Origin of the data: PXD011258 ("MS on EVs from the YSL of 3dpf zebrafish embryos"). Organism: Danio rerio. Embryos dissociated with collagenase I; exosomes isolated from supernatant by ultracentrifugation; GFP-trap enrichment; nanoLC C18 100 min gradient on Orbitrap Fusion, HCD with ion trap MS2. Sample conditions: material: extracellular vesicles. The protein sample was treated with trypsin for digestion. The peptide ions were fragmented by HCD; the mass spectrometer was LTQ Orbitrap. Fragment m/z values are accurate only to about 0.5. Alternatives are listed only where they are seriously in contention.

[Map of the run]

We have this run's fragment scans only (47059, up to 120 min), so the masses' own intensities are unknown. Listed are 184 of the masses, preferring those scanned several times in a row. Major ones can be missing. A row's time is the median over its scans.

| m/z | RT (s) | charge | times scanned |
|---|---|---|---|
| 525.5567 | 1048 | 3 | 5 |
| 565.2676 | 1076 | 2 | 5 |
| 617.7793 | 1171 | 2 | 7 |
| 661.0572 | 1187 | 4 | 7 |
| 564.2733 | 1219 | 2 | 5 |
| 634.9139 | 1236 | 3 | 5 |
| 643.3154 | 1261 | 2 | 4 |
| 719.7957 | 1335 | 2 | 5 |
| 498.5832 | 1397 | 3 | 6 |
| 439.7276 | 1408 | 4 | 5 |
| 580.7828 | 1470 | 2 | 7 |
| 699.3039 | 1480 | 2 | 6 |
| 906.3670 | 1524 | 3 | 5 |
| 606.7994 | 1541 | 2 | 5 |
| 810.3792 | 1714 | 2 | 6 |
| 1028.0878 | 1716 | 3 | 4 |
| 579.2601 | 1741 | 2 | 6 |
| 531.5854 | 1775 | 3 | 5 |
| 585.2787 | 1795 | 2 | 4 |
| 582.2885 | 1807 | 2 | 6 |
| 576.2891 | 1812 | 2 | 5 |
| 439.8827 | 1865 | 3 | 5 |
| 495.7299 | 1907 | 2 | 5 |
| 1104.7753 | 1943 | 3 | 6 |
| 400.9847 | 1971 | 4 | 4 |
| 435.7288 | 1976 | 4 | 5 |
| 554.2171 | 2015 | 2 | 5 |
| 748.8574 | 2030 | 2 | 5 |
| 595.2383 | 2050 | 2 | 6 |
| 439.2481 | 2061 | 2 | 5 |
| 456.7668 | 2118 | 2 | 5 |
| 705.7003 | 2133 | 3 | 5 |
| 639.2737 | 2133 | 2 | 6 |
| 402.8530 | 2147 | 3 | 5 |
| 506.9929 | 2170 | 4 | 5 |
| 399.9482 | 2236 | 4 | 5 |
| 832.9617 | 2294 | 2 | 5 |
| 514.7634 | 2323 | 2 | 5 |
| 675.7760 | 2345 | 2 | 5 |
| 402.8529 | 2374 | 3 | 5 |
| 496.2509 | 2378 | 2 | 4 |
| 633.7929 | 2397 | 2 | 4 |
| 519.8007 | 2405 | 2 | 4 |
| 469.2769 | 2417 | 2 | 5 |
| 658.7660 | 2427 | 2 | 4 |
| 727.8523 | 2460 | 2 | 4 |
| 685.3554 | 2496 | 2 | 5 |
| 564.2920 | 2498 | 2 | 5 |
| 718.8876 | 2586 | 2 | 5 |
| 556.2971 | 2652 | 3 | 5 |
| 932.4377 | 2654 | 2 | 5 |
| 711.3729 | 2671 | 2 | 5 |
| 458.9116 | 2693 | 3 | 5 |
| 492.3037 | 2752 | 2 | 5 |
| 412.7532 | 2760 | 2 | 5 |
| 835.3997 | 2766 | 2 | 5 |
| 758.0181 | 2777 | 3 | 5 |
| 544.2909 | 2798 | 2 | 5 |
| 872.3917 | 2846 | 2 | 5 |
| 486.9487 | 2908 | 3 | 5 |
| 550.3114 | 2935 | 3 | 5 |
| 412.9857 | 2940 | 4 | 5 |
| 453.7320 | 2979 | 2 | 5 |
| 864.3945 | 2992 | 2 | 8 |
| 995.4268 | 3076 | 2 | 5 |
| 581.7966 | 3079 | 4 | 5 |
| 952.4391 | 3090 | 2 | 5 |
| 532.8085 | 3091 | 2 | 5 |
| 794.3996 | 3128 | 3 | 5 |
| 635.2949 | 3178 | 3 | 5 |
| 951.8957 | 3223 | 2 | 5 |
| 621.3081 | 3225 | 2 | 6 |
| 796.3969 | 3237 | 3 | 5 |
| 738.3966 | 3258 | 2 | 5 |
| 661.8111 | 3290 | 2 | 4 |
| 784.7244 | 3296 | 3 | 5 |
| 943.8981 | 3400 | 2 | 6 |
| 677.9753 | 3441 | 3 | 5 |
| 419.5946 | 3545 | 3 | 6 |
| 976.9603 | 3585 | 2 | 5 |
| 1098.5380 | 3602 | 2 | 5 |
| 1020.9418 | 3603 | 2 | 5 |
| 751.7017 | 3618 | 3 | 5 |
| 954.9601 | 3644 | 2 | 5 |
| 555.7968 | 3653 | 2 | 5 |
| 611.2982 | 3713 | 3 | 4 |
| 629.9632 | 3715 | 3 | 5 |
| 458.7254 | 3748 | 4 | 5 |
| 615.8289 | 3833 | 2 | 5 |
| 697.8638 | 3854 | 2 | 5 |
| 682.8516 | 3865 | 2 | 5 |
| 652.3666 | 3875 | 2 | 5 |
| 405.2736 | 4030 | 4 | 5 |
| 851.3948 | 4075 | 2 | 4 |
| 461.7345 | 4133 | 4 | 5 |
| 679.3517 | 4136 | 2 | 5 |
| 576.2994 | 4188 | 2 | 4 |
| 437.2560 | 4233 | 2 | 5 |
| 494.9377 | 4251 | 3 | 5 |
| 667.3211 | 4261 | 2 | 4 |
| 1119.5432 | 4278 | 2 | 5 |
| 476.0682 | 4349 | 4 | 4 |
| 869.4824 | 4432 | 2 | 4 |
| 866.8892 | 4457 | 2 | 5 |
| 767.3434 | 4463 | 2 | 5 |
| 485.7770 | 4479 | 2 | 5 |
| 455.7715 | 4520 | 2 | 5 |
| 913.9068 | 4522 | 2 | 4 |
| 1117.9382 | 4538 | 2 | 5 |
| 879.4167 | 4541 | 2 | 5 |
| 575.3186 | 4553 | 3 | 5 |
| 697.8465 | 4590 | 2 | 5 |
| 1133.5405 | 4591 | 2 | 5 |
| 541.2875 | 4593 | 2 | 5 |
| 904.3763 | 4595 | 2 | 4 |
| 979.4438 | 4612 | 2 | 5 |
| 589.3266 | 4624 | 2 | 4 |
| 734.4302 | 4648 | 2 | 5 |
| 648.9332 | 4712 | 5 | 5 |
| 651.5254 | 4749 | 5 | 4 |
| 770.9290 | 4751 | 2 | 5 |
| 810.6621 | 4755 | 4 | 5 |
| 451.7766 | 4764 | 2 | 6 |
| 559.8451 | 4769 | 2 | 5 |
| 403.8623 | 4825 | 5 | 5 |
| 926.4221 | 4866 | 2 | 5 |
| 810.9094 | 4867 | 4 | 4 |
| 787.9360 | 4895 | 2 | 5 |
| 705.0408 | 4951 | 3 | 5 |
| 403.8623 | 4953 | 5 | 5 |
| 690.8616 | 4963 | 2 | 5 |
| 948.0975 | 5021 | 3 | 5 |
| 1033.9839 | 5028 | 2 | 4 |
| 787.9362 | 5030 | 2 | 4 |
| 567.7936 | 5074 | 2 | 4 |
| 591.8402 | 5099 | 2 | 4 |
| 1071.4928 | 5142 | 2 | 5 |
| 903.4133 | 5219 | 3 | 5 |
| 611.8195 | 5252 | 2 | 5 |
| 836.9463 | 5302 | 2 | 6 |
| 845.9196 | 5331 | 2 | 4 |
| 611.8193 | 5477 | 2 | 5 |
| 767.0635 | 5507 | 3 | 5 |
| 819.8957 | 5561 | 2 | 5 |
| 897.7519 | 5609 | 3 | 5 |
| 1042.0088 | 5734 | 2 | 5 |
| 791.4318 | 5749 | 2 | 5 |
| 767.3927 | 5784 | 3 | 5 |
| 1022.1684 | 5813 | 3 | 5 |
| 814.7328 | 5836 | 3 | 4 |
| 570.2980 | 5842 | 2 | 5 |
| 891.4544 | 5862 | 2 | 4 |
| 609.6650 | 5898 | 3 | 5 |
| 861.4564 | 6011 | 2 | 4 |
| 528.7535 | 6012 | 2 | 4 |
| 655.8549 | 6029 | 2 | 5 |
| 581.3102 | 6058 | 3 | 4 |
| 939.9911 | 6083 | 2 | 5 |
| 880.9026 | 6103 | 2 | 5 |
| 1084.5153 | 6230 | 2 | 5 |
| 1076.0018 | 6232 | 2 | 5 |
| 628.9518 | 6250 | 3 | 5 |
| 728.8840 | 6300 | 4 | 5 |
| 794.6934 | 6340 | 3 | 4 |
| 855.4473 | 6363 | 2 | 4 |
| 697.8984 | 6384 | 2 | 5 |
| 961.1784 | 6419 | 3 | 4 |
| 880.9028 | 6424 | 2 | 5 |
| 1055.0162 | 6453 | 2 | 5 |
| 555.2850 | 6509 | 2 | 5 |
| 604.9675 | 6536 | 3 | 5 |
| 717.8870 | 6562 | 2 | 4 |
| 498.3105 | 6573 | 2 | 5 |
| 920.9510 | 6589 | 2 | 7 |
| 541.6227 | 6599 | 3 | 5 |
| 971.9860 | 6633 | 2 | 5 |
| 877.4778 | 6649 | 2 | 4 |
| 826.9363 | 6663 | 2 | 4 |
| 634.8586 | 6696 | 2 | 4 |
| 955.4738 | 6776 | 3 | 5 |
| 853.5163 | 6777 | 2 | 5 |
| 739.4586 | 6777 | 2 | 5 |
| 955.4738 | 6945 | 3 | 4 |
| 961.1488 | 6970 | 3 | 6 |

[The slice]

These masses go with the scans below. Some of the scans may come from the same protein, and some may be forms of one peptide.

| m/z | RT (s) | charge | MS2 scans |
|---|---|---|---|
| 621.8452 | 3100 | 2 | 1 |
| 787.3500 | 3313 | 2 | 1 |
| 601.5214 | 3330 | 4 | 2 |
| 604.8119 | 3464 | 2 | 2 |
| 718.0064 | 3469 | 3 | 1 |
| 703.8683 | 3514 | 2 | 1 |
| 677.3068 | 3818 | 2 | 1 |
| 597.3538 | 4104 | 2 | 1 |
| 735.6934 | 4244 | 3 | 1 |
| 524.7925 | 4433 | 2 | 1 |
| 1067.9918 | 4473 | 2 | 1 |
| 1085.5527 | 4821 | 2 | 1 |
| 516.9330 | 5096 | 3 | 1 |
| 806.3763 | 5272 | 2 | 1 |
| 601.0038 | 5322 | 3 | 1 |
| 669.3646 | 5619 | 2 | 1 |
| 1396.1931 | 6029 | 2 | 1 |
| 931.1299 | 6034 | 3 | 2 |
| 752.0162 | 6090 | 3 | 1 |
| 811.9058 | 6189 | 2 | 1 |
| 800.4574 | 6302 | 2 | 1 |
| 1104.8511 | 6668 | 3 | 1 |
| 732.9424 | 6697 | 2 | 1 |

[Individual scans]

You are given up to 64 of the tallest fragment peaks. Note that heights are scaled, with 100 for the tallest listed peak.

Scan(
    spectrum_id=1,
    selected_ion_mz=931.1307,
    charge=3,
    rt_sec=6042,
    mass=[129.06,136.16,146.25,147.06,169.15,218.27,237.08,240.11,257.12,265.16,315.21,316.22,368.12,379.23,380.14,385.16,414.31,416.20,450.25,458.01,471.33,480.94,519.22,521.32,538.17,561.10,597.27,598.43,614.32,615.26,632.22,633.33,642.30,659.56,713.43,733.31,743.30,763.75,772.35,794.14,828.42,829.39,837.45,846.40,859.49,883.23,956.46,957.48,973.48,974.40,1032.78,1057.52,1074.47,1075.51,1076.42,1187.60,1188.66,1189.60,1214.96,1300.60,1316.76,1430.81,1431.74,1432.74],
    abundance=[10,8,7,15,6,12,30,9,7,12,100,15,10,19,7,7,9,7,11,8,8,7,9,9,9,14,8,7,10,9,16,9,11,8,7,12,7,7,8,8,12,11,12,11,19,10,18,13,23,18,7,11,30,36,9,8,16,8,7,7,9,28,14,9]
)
Possible peptides:
  TYNASITLQQQLNELTNSEDNVPAK: almost certain, 99%
Ions assigned:
m/z 129.06: y1-H2O
m/z 136.16: immonium Y
m/z 147.06: y1
m/z 218.27: y2
m/z 237.08: a2
m/z 265.16: b2
m/z 315.21: y3
m/z 379.23: b3
m/z 380.14: b3 isotope
m/z 414.31: y4
m/z 450.25: b4
m/z 519.22: b5-H2O
m/z 733.31: b7-H2O
m/z 794.14: b14-H2O^2
m/z 846.40: b8-H2O
m/z 859.49: y8
m/z 956.46: y9-NH3
m/z 957.48: y9-NH3 isotope
m/z 973.48: y9
m/z 974.40: y9 isotope
m/z 1057.52: y10-NH3
m/z 1074.47: y10
m/z 1075.51: b19^2
m/z 1187.60: y11
m/z 1316.76: y12
m/z 1430.81: y13
m/z 1431.74: y13 isotope

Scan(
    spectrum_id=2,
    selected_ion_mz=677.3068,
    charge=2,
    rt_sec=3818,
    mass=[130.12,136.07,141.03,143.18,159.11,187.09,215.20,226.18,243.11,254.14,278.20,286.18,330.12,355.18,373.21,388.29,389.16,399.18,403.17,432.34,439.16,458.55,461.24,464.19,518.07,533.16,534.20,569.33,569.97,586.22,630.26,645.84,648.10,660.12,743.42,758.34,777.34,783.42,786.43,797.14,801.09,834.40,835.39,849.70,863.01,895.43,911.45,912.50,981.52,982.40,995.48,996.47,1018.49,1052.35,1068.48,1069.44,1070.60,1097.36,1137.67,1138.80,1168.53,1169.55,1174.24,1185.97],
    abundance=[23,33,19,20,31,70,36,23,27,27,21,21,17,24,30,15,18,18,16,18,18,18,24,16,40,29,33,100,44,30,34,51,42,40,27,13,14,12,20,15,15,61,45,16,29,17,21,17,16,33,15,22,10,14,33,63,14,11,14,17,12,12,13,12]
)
Possible peptides:
  GEVSFWDTGNNK: almost certain, 99%
Ions assigned:
m/z 130.12: y1-NH3
m/z 187.09: b2
m/z 243.11: y2-H2O
m/z 286.18: b3
m/z 355.18: b4-H2O
m/z 373.21: b4
m/z 432.34: y4
m/z 533.16: y5
m/z 834.40: y7
m/z 981.52: y8
m/z 1068.48: y9

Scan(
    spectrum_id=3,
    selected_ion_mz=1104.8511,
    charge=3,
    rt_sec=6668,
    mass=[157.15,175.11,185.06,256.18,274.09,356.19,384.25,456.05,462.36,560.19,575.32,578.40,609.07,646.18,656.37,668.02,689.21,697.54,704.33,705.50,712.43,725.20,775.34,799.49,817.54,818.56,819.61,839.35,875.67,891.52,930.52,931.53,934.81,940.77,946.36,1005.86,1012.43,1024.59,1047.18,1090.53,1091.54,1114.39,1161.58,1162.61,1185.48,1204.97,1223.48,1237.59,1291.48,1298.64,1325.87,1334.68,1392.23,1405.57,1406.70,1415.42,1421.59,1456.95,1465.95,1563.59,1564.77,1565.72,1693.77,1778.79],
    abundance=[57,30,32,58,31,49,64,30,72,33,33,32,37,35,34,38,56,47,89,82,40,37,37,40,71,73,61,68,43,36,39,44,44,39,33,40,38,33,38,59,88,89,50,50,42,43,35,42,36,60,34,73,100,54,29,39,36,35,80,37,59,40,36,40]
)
Possible peptides:
  SPAQFDASEC(cam)KEAISGAGTDEAC(cam)LIEILSSR: almost certain, 99%
Ions assigned:
m/z 157.15: a2 or y1-H2O
m/z 175.11: y1
m/z 185.06: b2
m/z 256.18: b3
m/z 384.25: b4
m/z 462.36: y4
m/z 575.32: y5
m/z 646.18: b6 or y11^2
m/z 704.33: y6
m/z 817.54: y7
m/z 875.67: b17^2
m/z 930.52: y8
m/z 946.36: y18^2
m/z 1012.43: b20^2
m/z 1090.53: y9
m/z 1161.58: y10
m/z 1298.64: y24^2
m/z 1405.57: y12
m/z 1406.70: y12 isotope
m/z 1421.59: b13
m/z 1563.59: y14
m/z 1564.77: y29^2
m/z 1778.79: y17

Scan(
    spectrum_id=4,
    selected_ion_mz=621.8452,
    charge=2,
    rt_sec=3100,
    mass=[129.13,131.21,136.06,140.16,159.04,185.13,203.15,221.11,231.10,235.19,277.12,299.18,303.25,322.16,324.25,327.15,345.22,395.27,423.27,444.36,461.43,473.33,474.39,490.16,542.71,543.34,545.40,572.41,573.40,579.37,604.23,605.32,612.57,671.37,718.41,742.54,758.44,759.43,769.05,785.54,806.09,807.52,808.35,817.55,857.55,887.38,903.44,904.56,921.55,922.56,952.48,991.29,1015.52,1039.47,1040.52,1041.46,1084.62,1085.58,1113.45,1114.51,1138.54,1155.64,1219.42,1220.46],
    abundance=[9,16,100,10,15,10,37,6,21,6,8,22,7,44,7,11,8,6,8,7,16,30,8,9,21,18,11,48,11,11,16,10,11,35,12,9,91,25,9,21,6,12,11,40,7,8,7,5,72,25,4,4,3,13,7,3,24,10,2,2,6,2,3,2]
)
Possible peptides:
  SAYYSVVGLRK: almost certain, 99%
Ions assigned:
m/z 129.13: y1-H2O
m/z 131.21: a2
m/z 136.06: immonium Y
m/z 159.04: b2
m/z 303.25: y2
m/z 322.16: b3
m/z 461.43: y8^2
m/z 473.33: y4
m/z 474.39: y4 isotope
m/z 572.41: y5
m/z 573.40: y5 isotope
m/z 671.37: y6
m/z 758.44: y7
m/z 759.43: y7 isotope
m/z 903.44: y8-H2O
m/z 921.55: y8
m/z 922.56: y8 isotope
m/z 1084.62: y9
m/z 1085.58: y9 isotope
m/z 1138.54: y10-NH3
m/z 1155.64: y10

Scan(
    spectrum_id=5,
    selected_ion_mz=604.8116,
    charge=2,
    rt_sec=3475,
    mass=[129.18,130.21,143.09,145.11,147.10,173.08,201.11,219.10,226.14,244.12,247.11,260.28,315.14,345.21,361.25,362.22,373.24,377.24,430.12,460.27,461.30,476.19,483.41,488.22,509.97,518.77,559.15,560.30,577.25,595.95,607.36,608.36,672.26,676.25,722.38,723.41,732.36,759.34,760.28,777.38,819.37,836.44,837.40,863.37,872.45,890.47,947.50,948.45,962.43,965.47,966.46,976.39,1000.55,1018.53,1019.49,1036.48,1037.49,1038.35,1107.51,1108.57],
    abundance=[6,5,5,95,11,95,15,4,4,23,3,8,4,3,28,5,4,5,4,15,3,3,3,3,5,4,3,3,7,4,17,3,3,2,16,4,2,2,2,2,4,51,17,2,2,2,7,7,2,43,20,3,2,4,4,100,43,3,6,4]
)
Possible peptides:
  TAAENDFVTLK: almost certain, 99%
Ions assigned:
m/z 129.18: y1-H2O
m/z 145.11: a2
m/z 147.10: y1
m/z 173.08: b2
m/z 226.14: b3-H2O
m/z 244.12: b3
m/z 260.28: y2
m/z 345.21: a4
m/z 361.25: y3
m/z 362.22: y3 isotope
m/z 373.24: b4
m/z 460.27: y4
m/z 461.30: y4 isotope
m/z 483.41: y8^2
m/z 518.77: y9^2
m/z 595.95: parent-H2O^2
m/z 607.36: y5
m/z 608.36: y5 isotope
m/z 722.38: y6
m/z 723.41: y6 isotope
m/z 732.36: b7-NH3
m/z 819.37: y7-NH3
m/z 836.44: y7
m/z 837.40: y7 isotope
m/z 947.50: y8-H2O
m/z 965.47: y8
m/z 966.46: y8 isotope
m/z 1018.53: y9-H2O
m/z 1019.49: y9-NH3
m/z 1036.48: y9
m/z 1037.49: y9 isotope
m/z 1107.51: y10
m/z 1108.57: y10 isotope

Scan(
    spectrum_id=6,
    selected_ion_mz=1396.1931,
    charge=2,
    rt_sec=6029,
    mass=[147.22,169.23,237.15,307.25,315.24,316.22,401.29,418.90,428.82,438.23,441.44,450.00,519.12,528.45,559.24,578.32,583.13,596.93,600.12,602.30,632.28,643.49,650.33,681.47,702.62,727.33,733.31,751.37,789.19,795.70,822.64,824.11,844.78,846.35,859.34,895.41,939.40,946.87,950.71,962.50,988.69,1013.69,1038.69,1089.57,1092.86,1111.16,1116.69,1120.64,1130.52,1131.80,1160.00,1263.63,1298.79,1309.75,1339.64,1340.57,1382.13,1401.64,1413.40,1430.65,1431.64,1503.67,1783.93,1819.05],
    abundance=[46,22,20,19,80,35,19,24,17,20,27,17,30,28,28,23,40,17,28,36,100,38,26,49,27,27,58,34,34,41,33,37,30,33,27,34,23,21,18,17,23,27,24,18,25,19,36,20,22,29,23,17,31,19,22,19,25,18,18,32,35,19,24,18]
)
The same neutral mass as scan 1, in a different charge state and at about the same time. Recurring here: scan 1's y1, y3, y8 and y13.
Possible peptides:
  TYNASITLQQQLNELTNSEDNVPAK: highly likely, 90%
Ions assigned:
m/z 147.22: y1
m/z 237.15: a2
m/z 315.24: y3
m/z 519.12: b5-H2O
m/z 528.45: y5
m/z 632.28: b6-H2O
m/z 643.49: y6
m/z 650.33: b6
m/z 733.31: b7-H2O
m/z 751.37: b7
m/z 846.35: b8-H2O
m/z 859.34: y8
m/z 1120.64: b10
m/z 1430.65: y13
m/z 1431.64: y13 isotope
m/z 1819.05: b16

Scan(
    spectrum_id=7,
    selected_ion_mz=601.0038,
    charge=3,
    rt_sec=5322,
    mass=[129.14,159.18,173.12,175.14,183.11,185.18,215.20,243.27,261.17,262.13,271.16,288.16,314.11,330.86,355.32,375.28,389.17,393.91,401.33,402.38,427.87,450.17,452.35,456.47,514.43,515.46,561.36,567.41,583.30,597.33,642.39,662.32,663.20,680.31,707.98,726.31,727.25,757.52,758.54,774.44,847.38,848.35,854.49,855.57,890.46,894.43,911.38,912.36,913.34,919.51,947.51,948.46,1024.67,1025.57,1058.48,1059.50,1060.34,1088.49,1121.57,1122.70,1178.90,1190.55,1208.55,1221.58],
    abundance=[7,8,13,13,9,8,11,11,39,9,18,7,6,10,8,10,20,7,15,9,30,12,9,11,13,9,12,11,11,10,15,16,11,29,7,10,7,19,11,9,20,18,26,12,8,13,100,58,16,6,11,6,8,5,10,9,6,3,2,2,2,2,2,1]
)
Possible peptides:
  LDGHGTVPLGPDQILLR: almost certain, 99%
Ions assigned:
m/z 175.14: y1
m/z 271.16: y2-NH3
m/z 288.16: y2
m/z 389.17: b8^2
m/z 401.33: y3
m/z 427.87: y7^2
m/z 456.47: y8^2
m/z 514.43: y4
m/z 561.36: y10^2
m/z 642.39: y5
m/z 662.32: b7-H2O
m/z 680.31: b7
m/z 757.52: y6 or b15^2
m/z 854.49: y7
m/z 855.57: y7 isotope
m/z 890.46: b9
m/z 911.38: y8
m/z 912.36: y8 isotope
m/z 919.51: a10
m/z 947.51: b10
m/z 948.46: b10 isotope
m/z 1024.67: y9
m/z 1025.57: y9 isotope
m/z 1121.57: y10
m/z 1122.70: y10 isotope

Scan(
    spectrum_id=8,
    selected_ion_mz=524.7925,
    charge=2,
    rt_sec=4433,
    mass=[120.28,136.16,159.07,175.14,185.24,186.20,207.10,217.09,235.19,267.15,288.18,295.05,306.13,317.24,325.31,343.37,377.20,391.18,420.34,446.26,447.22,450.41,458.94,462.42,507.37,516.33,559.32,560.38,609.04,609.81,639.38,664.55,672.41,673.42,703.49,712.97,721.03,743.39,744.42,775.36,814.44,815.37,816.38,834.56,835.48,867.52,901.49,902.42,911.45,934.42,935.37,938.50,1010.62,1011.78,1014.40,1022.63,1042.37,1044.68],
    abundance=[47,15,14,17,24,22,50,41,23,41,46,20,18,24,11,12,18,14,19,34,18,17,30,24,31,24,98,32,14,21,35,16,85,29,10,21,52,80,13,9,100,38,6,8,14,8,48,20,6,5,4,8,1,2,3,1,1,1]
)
Possible peptides:
  FSAALLEAAR: almost certain, 99%
Ions assigned:
m/z 175.14: y1
m/z 207.10: a2
m/z 217.09: b2-H2O
m/z 235.19: b2
m/z 288.18: b3-H2O
m/z 306.13: b3
m/z 317.24: y3
m/z 377.20: b4
m/z 446.26: y4
m/z 559.32: y5
m/z 560.38: y5 isotope
m/z 672.41: y6
m/z 673.42: y6 isotope
m/z 743.39: y7
m/z 744.42: y7 isotope
m/z 814.44: y8
m/z 815.37: y8 isotope
m/z 901.49: y9
m/z 902.42: y9 isotope

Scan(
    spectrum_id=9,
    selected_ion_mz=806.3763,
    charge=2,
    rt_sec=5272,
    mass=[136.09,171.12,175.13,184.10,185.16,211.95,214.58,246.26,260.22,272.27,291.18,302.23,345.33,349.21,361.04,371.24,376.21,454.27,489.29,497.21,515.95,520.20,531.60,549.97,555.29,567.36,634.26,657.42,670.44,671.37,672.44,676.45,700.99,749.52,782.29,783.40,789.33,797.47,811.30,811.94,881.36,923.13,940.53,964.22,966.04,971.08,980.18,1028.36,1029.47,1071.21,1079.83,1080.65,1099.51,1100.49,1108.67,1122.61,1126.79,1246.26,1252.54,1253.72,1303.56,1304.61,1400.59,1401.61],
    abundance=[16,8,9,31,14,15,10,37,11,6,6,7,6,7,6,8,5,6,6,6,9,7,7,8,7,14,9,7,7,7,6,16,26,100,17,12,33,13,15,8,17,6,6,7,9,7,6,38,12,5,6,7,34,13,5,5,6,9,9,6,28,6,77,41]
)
Possible peptides:
  NPPGFAFVEYEDAR: almost certain, 99%
Ions assigned:
m/z 136.09: immonium Y
m/z 175.13: y1
m/z 184.10: a2
m/z 211.95: b2
m/z 246.26: y2
m/z 291.18: b3-H2O
m/z 349.21: b4-NH3
m/z 361.04: y3
m/z 567.36: b6-NH3
m/z 700.99: y12^2
m/z 749.52: y13^2
m/z 782.29: y6
m/z 797.47: parent-H2O^2
m/z 881.36: y7
m/z 1028.36: y8
m/z 1029.47: y8 isotope
m/z 1099.51: y9
m/z 1100.49: y9 isotope
m/z 1122.61: b10
m/z 1303.56: y11
m/z 1304.61: y11 isotope
m/z 1400.59: y12
m/z 1401.61: y12 isotope

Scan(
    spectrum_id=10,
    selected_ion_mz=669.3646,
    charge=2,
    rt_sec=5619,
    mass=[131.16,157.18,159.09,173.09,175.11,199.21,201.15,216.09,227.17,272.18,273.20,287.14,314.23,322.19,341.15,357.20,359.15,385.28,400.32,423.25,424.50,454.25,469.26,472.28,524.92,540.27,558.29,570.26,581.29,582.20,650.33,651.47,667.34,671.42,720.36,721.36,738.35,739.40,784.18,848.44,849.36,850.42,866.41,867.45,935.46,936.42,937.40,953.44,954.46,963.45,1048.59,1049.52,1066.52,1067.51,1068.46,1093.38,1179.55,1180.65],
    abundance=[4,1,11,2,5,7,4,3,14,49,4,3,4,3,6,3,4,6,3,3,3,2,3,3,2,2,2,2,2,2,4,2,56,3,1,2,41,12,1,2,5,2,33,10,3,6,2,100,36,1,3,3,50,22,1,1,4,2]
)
Possible peptides:
  SAILSQAPFTFR: almost certain, 99%
Ions assigned:
m/z 131.16: a2
m/z 159.09: b2
m/z 175.11: y1
m/z 272.18: b3
m/z 322.19: y2
m/z 357.20: a4
m/z 385.28: b4
m/z 423.25: y3
m/z 454.25: b5-H2O
m/z 472.28: b5
m/z 570.26: y4
m/z 582.20: b6-H2O
m/z 650.33: y5-NH3
m/z 651.47: y5-NH3 isotope
m/z 667.34: y5
m/z 671.42: b7
m/z 720.36: y6-H2O
m/z 721.36: y6-NH3
m/z 738.35: y6
m/z 739.40: y6 isotope
m/z 848.44: y7-H2O
m/z 849.36: y7-NH3
m/z 850.42: y7-NH3 isotope
m/z 866.41: y7
m/z 867.45: y7 isotope
m/z 935.46: y8-H2O
m/z 936.42: y8-NH3
m/z 937.40: y8-NH3 isotope
m/z 953.44: y8
m/z 954.46: y8 isotope
m/z 1048.59: y9-H2O
m/z 1049.52: y9-NH3
m/z 1066.52: y9
m/z 1067.51: y9 isotope
m/z 1179.55: y10
m/z 1180.65: y10 isotope

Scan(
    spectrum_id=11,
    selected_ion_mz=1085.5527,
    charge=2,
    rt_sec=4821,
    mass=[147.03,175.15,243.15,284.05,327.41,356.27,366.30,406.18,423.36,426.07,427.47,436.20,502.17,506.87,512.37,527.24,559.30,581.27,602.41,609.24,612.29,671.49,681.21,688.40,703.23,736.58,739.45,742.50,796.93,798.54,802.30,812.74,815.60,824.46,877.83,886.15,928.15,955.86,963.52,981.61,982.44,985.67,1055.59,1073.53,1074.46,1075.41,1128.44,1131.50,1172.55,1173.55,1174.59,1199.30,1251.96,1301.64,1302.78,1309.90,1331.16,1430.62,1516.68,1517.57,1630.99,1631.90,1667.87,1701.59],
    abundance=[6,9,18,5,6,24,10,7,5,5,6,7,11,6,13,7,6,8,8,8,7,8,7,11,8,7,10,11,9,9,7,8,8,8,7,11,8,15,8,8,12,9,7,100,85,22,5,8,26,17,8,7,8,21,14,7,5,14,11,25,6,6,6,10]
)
Possible peptides:
  ELLIANSQEVPSGESNIVDR: almost certain, 99%
Ions assigned:
m/z 175.15: y1
m/z 243.15: b2
m/z 356.27: b3
m/z 502.17: y4
m/z 512.37: a5
m/z 703.23: y6
m/z 981.61: b9-NH3
m/z 1055.59: y10-H2O
m/z 1073.53: y10
m/z 1074.46: y10 isotope
m/z 1172.55: y11
m/z 1173.55: y11 isotope
m/z 1301.64: y12
m/z 1302.78: y12 isotope
m/z 1516.68: y14

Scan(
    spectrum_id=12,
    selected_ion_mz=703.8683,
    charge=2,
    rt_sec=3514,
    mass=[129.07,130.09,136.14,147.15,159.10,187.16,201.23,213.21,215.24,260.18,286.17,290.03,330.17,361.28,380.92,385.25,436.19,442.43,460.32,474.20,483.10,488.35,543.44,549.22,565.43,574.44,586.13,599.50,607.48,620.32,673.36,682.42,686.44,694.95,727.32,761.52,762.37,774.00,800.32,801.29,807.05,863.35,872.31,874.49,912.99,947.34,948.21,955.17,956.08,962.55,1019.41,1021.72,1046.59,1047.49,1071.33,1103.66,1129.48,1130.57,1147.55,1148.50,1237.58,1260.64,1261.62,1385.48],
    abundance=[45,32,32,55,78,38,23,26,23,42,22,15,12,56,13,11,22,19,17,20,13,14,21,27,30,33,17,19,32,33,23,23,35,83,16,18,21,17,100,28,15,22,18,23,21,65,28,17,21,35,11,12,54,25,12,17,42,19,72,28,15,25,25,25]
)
Possible peptides:
  (ac)-RTAAENDFVTLK: less likely, 35%
  something else: more likely than not, 65%
Ions assigned:
m/z 129.07: y1-H2O
m/z 147.15: y1
m/z 260.18: y2
m/z 361.28: y3
m/z 460.32: y4
m/z 474.20: b8^2 or y8-H2O^2
m/z 574.44: b10^2
m/z 607.48: y5
m/z 694.95: parent-H2O^2
m/z 800.32: b7
m/z 801.29: b7 isotope
m/z 947.34: b8
m/z 948.21: b8 isotope
m/z 1046.59: b9
m/z 1047.49: b9 isotope
m/z 1129.48: b10-H2O
m/z 1147.55: b10
m/z 1148.50: b10 isotope
m/z 1260.64: b11
m/z 1261.62: b11 isotope

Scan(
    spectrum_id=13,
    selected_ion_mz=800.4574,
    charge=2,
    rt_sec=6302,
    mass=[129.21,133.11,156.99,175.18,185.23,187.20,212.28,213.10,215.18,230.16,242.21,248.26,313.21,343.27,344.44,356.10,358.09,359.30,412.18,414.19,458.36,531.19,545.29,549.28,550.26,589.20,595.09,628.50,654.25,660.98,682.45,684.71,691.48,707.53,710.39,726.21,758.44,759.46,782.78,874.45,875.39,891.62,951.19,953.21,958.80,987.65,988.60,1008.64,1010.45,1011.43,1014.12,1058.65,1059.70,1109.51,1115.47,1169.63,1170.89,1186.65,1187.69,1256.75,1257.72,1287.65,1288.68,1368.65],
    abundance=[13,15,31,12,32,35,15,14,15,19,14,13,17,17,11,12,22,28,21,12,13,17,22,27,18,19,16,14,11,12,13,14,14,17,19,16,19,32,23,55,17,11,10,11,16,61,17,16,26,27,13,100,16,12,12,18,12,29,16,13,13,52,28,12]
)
Possible peptides:
  ALQTQALDTLSVLAR: almost certain, 99%
Ions assigned:
m/z 156.99: a2 or y1-H2O
m/z 175.18: y1
m/z 185.23: b2
m/z 313.21: b3
m/z 359.30: y3
m/z 414.19: b4
m/z 458.36: y4
m/z 545.29: y5
m/z 759.46: y7
m/z 874.45: y8
m/z 875.39: y8 isotope
m/z 987.65: y9
m/z 988.60: y9 isotope
m/z 1058.65: y10
m/z 1059.70: y10 isotope
m/z 1169.63: y11-NH3
m/z 1186.65: y11
m/z 1187.69: y11 isotope
m/z 1287.65: y12
m/z 1288.68: y12 isotope

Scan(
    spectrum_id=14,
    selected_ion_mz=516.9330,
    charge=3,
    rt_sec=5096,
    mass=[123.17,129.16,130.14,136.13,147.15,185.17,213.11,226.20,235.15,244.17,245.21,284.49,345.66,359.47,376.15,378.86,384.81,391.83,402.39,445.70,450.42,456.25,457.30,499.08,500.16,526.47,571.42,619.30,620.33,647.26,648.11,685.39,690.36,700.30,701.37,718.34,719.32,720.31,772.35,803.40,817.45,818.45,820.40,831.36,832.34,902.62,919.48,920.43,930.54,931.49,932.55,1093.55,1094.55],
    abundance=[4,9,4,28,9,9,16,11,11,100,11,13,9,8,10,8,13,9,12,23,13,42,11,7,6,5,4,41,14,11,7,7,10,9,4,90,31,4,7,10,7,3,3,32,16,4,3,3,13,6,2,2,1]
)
Possible peptides:
  GTHFGFAIVYPDPK: almost certain, 99%
Ions assigned:
m/z 129.16: y1-H2O
m/z 136.13: immonium Y
m/z 147.15: y1
m/z 226.20: y2-H2O
m/z 244.17: y2
m/z 456.25: y4
m/z 457.30: y4 isotope
m/z 619.30: y5
m/z 620.33: y5 isotope
m/z 647.26: b6
m/z 700.30: b7-H2O or y6-H2O
m/z 718.34: y6 or b7
m/z 831.36: b8 or y7
m/z 902.62: y8
m/z 930.54: b9
m/z 931.49: b9 isotope
m/z 1093.55: b10
m/z 1094.55: b10 isotope

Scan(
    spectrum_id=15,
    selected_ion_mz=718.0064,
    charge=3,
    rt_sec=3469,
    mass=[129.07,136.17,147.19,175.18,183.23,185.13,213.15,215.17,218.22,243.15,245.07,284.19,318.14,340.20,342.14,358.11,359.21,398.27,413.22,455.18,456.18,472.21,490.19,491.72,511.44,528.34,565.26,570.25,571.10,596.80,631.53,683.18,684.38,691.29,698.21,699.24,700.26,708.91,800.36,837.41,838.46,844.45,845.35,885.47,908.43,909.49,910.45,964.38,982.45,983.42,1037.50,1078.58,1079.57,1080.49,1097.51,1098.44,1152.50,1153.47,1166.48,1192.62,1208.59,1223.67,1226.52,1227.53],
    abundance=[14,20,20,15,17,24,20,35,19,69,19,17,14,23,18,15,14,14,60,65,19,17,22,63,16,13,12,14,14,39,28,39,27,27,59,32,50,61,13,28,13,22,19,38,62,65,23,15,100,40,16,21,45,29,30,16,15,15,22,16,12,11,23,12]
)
Possible peptides:
  QTEIEDPLEDPTTGDQVHK: almost certain, 99%
Ions assigned:
m/z 129.07: y1-H2O
m/z 147.19: y1
m/z 213.15: b2-NH3
m/z 284.19: y2
m/z 342.14: b3-NH3 or y6^2
m/z 455.18: b4-NH3
m/z 456.18: b4-NH3 isotope
m/z 472.21: b4
m/z 491.72: y9^2
m/z 511.44: y4
m/z 528.34: b9^2
m/z 683.18: y6
m/z 698.21: b6-H2O
m/z 699.24: b6-H2O isotope
m/z 885.47: y8
m/z 908.43: b8-H2O
m/z 909.49: b8-NH3
m/z 910.45: b8-NH3 isotope
m/z 982.45: y9
m/z 983.42: y9 isotope
m/z 1037.50: b9-H2O
m/z 1097.51: y10
m/z 1098.44: y10 isotope
m/z 1152.50: b10-H2O
m/z 1226.52: y11
m/z 1227.53: y11 isotope

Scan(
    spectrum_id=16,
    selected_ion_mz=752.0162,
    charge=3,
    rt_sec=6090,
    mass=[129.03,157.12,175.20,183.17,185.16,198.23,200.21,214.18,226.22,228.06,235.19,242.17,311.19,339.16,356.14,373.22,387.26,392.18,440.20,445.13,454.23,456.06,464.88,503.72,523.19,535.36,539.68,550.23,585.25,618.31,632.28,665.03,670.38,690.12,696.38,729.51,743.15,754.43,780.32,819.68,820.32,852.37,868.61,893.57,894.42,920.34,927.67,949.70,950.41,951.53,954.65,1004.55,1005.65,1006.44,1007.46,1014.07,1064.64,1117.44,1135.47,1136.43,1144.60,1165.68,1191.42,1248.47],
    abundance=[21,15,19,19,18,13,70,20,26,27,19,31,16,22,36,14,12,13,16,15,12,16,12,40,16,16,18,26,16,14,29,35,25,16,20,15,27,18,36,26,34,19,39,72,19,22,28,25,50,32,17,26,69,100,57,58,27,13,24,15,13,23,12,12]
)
Possible peptides:
  NLQLFMEDKEPEDDLFDR: almost certain, 99%
Ions assigned:
m/z 175.20: y1
m/z 200.21: a2
m/z 228.06: b2
m/z 339.16: b3-NH3
m/z 356.14: b3
m/z 503.72: y8^2
m/z 550.23: y4
m/z 632.28: y10^2
m/z 690.12: y11^2
m/z 754.43: y12^2
m/z 780.32: y6
m/z 820.32: y13^2
m/z 893.57: y14^2
m/z 950.41: y15^2
m/z 1006.44: y8
m/z 1007.46: y8 isotope
m/z 1014.07: y16^2
m/z 1117.44: y9-H2O
m/z 1135.47: y9
m/z 1136.43: y9 isotope
m/z 1248.47: b10

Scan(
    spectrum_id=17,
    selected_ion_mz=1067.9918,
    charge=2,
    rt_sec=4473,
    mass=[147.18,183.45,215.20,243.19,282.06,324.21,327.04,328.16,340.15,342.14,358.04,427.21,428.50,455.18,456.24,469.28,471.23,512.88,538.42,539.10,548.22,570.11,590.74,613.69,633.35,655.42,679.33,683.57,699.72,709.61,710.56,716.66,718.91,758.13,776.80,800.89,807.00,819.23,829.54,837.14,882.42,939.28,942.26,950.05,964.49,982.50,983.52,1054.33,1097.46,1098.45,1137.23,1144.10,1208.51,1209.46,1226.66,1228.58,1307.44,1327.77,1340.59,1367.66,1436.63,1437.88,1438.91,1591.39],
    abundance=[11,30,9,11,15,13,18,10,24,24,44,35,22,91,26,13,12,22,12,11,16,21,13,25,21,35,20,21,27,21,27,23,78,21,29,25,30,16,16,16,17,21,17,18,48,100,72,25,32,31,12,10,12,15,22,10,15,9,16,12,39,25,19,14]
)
Compared with scan 15, this peptide measures about 17.03 Da lighter. Recurring here: that scan's y1, y6, y9, y10 and y11. Shifted by that mass: scan 15's b4 to 455.18.
Possible peptides:
  (pyro)-QTEIEDPLEDPTTGDQVHK: almost certain, 99%
Ions assigned:
m/z 147.18: y1
m/z 324.21: b3-H2O
m/z 342.14: b3
m/z 427.21: a4
m/z 455.18: b4
m/z 456.24: b4 isotope
m/z 613.69: y11^2
m/z 683.57: y6
m/z 718.91: y13^2
m/z 982.50: y9
m/z 983.52: y9 isotope
m/z 1097.46: y10
m/z 1208.51: y11-H2O
m/z 1209.46: y11-NH3
m/z 1226.66: y11
m/z 1436.63: y13

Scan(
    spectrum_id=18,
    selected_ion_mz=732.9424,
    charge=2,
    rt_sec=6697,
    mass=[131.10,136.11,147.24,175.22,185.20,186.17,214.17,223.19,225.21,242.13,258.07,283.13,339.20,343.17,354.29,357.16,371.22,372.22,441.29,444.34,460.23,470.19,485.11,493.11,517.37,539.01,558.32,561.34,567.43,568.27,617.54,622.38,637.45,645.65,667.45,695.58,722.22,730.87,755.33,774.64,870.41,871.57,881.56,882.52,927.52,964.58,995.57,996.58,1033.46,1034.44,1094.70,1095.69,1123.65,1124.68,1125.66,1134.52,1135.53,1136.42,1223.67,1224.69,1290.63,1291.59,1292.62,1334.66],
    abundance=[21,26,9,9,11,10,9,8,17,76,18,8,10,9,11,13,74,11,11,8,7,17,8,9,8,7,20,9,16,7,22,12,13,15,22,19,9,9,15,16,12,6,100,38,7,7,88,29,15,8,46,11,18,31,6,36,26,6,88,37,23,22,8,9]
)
Possible peptides:
  IQEVNPLLNALIK: almost certain, 99%
Ions assigned:
m/z 214.17: a2
m/z 225.21: b2-NH3
m/z 242.13: b2
m/z 343.17: a3
m/z 371.22: b3
m/z 372.22: b3 isotope
m/z 441.29: y8^2
m/z 444.34: y4
m/z 470.19: b4
m/z 558.32: y5
m/z 881.56: y8
m/z 882.52: y8 isotope
m/z 995.57: y9
m/z 996.58: y9 isotope
m/z 1094.70: y10
m/z 1095.69: y10 isotope
m/z 1223.67: y11
m/z 1224.69: y11 isotope

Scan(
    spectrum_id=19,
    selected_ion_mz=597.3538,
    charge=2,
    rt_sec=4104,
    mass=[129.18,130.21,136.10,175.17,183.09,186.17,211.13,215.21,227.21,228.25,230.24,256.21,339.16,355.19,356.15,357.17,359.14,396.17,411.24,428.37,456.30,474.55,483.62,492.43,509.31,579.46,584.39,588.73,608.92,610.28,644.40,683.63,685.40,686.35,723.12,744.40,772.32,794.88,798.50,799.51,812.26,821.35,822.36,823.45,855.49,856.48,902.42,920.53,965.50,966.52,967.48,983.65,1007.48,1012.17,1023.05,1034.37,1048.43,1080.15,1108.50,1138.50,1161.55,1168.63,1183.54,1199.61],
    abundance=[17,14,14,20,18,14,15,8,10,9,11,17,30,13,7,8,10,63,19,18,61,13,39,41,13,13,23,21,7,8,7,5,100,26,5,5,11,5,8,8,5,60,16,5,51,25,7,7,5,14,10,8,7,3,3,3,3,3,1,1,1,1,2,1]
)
Possible peptides:
  KGPLIPLDGQR: almost certain, 98%
Ions assigned:
m/z 175.17: y1
m/z 186.17: b2
m/z 396.17: b4
m/z 456.30: y8^2
m/z 492.43: b5-NH3
m/z 509.31: b5
m/z 685.40: y6
m/z 686.35: y6 isotope
m/z 798.50: y7

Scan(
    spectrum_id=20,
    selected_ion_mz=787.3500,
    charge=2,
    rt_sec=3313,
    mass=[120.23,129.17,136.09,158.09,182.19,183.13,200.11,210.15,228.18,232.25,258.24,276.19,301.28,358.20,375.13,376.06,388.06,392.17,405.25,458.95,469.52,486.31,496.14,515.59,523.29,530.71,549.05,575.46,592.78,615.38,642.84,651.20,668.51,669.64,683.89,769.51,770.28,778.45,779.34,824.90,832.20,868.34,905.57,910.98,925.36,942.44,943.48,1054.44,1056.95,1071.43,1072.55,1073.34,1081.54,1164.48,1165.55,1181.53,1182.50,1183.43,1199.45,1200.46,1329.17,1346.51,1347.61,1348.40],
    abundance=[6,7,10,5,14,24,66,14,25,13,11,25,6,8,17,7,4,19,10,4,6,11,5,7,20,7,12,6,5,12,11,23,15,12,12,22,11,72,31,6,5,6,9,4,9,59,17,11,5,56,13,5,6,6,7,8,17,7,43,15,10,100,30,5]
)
Possible peptides:
  QVFQEYQQMC(cam)GR: almost certain, 99%
Ions assigned:
m/z 120.23: immonium F
m/z 136.09: immonium Y
m/z 158.09: y1-NH3
m/z 200.11: a2
m/z 210.15: b2-H2O
m/z 228.18: b2
m/z 232.25: y2
m/z 358.20: b3-NH3
m/z 375.13: b3 or y3-NH3
m/z 392.17: y3
m/z 486.31: b4-NH3
m/z 523.29: y4
m/z 615.38: b5-NH3
m/z 651.20: y5
m/z 778.45: parent-H2O^2
m/z 779.34: y6
m/z 925.36: y7-NH3
m/z 942.44: y7
m/z 943.48: y7 isotope
m/z 1054.44: y8-NH3
m/z 1071.43: y8
m/z 1072.55: y8 isotope
m/z 1164.48: b9-H2O
m/z 1165.55: b9-NH3
m/z 1181.53: y9-H2O
m/z 1182.50: b9
m/z 1183.43: b9 isotope
m/z 1199.45: y9
m/z 1200.46: y9 isotope
m/z 1346.51: y10
m/z 1347.61: y10 isotope

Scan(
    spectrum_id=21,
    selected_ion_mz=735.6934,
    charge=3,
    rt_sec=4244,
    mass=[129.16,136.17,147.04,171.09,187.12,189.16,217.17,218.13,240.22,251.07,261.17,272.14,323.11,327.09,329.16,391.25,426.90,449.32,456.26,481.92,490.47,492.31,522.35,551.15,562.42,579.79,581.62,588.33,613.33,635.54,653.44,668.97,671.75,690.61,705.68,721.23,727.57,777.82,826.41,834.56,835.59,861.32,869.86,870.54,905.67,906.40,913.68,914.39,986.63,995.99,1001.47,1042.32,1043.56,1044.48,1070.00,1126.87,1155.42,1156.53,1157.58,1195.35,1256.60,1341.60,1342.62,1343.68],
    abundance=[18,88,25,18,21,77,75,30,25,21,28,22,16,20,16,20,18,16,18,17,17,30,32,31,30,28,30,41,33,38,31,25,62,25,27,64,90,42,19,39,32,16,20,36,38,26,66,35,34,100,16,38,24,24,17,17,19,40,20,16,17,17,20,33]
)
Possible peptides:
  SEYSANLVSVIHTSEPTEGGK: almost certain, 99%
Ions assigned:
m/z 129.16: y1-H2O
m/z 136.17: immonium Y
m/z 147.04: y1
m/z 187.12: y2-NH3
m/z 189.16: a2
m/z 217.17: b2
m/z 261.17: y3
m/z 449.32: b4-H2O
m/z 588.33: y6
m/z 671.75: y13^2
m/z 721.23: y14^2
m/z 777.82: y15^2
m/z 834.56: y16^2
m/z 869.86: y17^2
m/z 905.67: y9
m/z 913.68: y18^2
m/z 1001.47: b19^2
m/z 1042.32: y10
m/z 1155.42: y11
m/z 1341.60: y13

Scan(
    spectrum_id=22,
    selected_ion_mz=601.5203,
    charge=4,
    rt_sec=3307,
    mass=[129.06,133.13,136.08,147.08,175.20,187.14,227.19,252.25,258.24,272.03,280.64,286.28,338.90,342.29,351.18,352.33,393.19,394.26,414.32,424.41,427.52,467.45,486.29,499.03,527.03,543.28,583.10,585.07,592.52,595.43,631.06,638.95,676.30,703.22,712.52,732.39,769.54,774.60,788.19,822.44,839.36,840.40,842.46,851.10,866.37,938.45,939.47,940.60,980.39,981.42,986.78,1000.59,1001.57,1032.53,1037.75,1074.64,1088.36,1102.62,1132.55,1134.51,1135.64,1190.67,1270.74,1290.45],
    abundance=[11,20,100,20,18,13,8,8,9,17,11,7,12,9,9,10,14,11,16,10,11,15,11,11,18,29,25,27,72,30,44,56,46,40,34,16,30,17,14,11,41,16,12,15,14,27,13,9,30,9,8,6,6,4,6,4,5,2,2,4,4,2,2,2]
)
Possible peptides:
  REQEC(cam)YNYAGGHVYPGEAFR: almost certain, 99%
Ions assigned:
m/z 129.06: a1
m/z 136.08: immonium Y
m/z 175.20: y1
m/z 258.24: a2
m/z 272.03: b4^2
m/z 286.28: b2
m/z 338.90: y6^2
m/z 352.33: b5^2
m/z 393.19: y3
m/z 414.32: b3
m/z 543.28: b4
m/z 595.43: y11^2
m/z 631.06: y12^2
m/z 676.30: y6
m/z 703.22: b5
m/z 712.52: y13^2
m/z 769.54: y14^2
m/z 822.44: y7-NH3
m/z 839.36: y7
m/z 840.40: y7 isotope
m/z 851.10: y15^2
m/z 866.37: b6
m/z 938.45: y8
m/z 939.47: y8 isotope
m/z 980.39: b7
m/z 981.42: b7 isotope
m/z 1032.53: b18-H2O^2
m/z 1132.55: y10

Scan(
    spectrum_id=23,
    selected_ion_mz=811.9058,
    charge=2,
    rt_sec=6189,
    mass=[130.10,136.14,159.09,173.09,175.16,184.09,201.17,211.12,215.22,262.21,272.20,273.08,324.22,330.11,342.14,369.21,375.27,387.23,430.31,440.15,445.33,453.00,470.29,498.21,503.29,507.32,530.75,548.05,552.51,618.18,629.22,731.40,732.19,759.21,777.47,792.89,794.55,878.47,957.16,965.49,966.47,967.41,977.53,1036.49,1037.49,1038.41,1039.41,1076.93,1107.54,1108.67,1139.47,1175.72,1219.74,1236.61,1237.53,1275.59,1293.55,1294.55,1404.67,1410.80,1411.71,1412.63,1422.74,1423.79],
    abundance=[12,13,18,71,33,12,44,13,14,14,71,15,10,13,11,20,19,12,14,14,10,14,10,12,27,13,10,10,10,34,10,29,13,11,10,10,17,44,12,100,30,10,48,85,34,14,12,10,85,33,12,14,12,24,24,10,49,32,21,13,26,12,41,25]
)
Possible peptides:
  TVEGEAASFLDQISR: almost certain, 99%
Ions assigned:
m/z 173.09: a2
m/z 175.16: y1
m/z 201.17: b2
m/z 262.21: y2
m/z 330.11: b3
m/z 369.21: b4-H2O
m/z 375.27: y3
m/z 387.23: b4
m/z 498.21: b5-H2O
m/z 503.29: y4
m/z 618.18: y5
m/z 731.40: y6
m/z 878.47: y7
m/z 965.49: y8
m/z 966.47: y8 isotope
m/z 1036.49: y9
m/z 1037.49: y9 isotope
m/z 1107.54: y10
m/z 1108.67: y10 isotope
m/z 1236.61: y11
m/z 1237.53: y11 isotope
m/z 1275.59: y12-H2O
m/z 1293.55: y12
m/z 1294.55: y12 isotope
m/z 1404.67: y13-H2O
m/z 1422.74: y13
m/z 1423.79: y13 isotope

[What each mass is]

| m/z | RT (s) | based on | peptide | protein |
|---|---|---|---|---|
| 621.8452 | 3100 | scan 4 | SAYYSVVGLRK | rpn2 |
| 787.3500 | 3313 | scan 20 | QVFQEYQQMC(cam)GR | anxa11b |
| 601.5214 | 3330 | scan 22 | REQEC(cam)YNYAGGHVYPGEAFR | prdx4 |
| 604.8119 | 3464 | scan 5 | TAAENDFVTLK | KRT2 of Homo sapiens (or a close relative), a contaminant |
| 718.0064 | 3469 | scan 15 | QTEIEDPLEDPTTGDQVHK | atp6v0a1b |
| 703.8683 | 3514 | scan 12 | (ac)-RTAAENDFVTLK (only a guess) | KRT2 of Homo sapiens (or a close relative), a contaminant, if the peptide is right |
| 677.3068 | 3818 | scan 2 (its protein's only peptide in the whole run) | GEVSFWDTGNNK | trim35-28 (rests on one peptide) |
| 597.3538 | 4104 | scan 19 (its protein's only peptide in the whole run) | KGPLIPLDGQR | srgn (rests on one peptide) |
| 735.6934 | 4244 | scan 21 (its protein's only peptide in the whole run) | SEYSANLVSVIHTSEPTEGGK | si:dkeyp-104h9.5 (rests on one peptide) |
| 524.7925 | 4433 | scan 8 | FSAALLEAAR | faah2b |
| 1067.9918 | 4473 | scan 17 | (pyro)-QTEIEDPLEDPTTGDQVHK | atp6v0a1b |
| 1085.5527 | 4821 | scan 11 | ELLIANSQEVPSGESNIVDR | parp1 |
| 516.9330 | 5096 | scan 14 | GTHFGFAIVYPDPK | sap18 |
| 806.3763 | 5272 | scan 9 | NPPGFAFVEYEDAR | srsf7a |
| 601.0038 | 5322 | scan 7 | LDGHGTVPLGPDQILLR | atp8a1 |
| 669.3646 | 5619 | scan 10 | SAILSQAPFTFR | rpn2 |
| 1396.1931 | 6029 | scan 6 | TYNASITLQQQLNELTNSEDNVPAK | top1a |
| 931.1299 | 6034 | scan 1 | TYNASITLQQQLNELTNSEDNVPAK | top1a |
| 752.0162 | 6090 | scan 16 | NLQLFMEDKEPEDDLFDR | top1a |
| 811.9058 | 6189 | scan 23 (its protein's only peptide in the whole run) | TVEGEAASFLDQISR | psme3 (rests on one peptide) |
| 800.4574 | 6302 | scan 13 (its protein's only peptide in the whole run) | ALQTQALDTLSVLAR | ipo4 (rests on one peptide) |
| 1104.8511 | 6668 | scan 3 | SPAQFDASEC(cam)KEAISGAGTDEAC(cam)LIEILSSR | anxa11b |
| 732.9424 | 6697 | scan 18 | IQEVNPLLNALIK | faah2b |

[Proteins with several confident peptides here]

- Scans 1, 6 and 16: 2 peptides of DNA topoisomerase I (top1a, Q1ED17). These scans cover residues 543-560 and 584-608 of its 758 residues.
- Scans 3 and 20: 2 peptides of Annexin (anxa11b, A0A8M1PC84). These scans cover residues 252-282 and 373-384 of its 485 residues.
- Scans 4 and 10: 2 peptides of Dolichyl-diphosphooligosaccharide--protein glycosyltransferase subunit 2 isoform X1 (rpn2, A0AC58GPH3). These scans cover residues 48-58 and 315-326 of its 642 residues.
- Scans 8 and 18: 2 peptides of Fatty-acid amide hydrolase 2-B (faah2b, Q05AM4). These scans cover residues 75-87 and 90-99 of its 526 residues.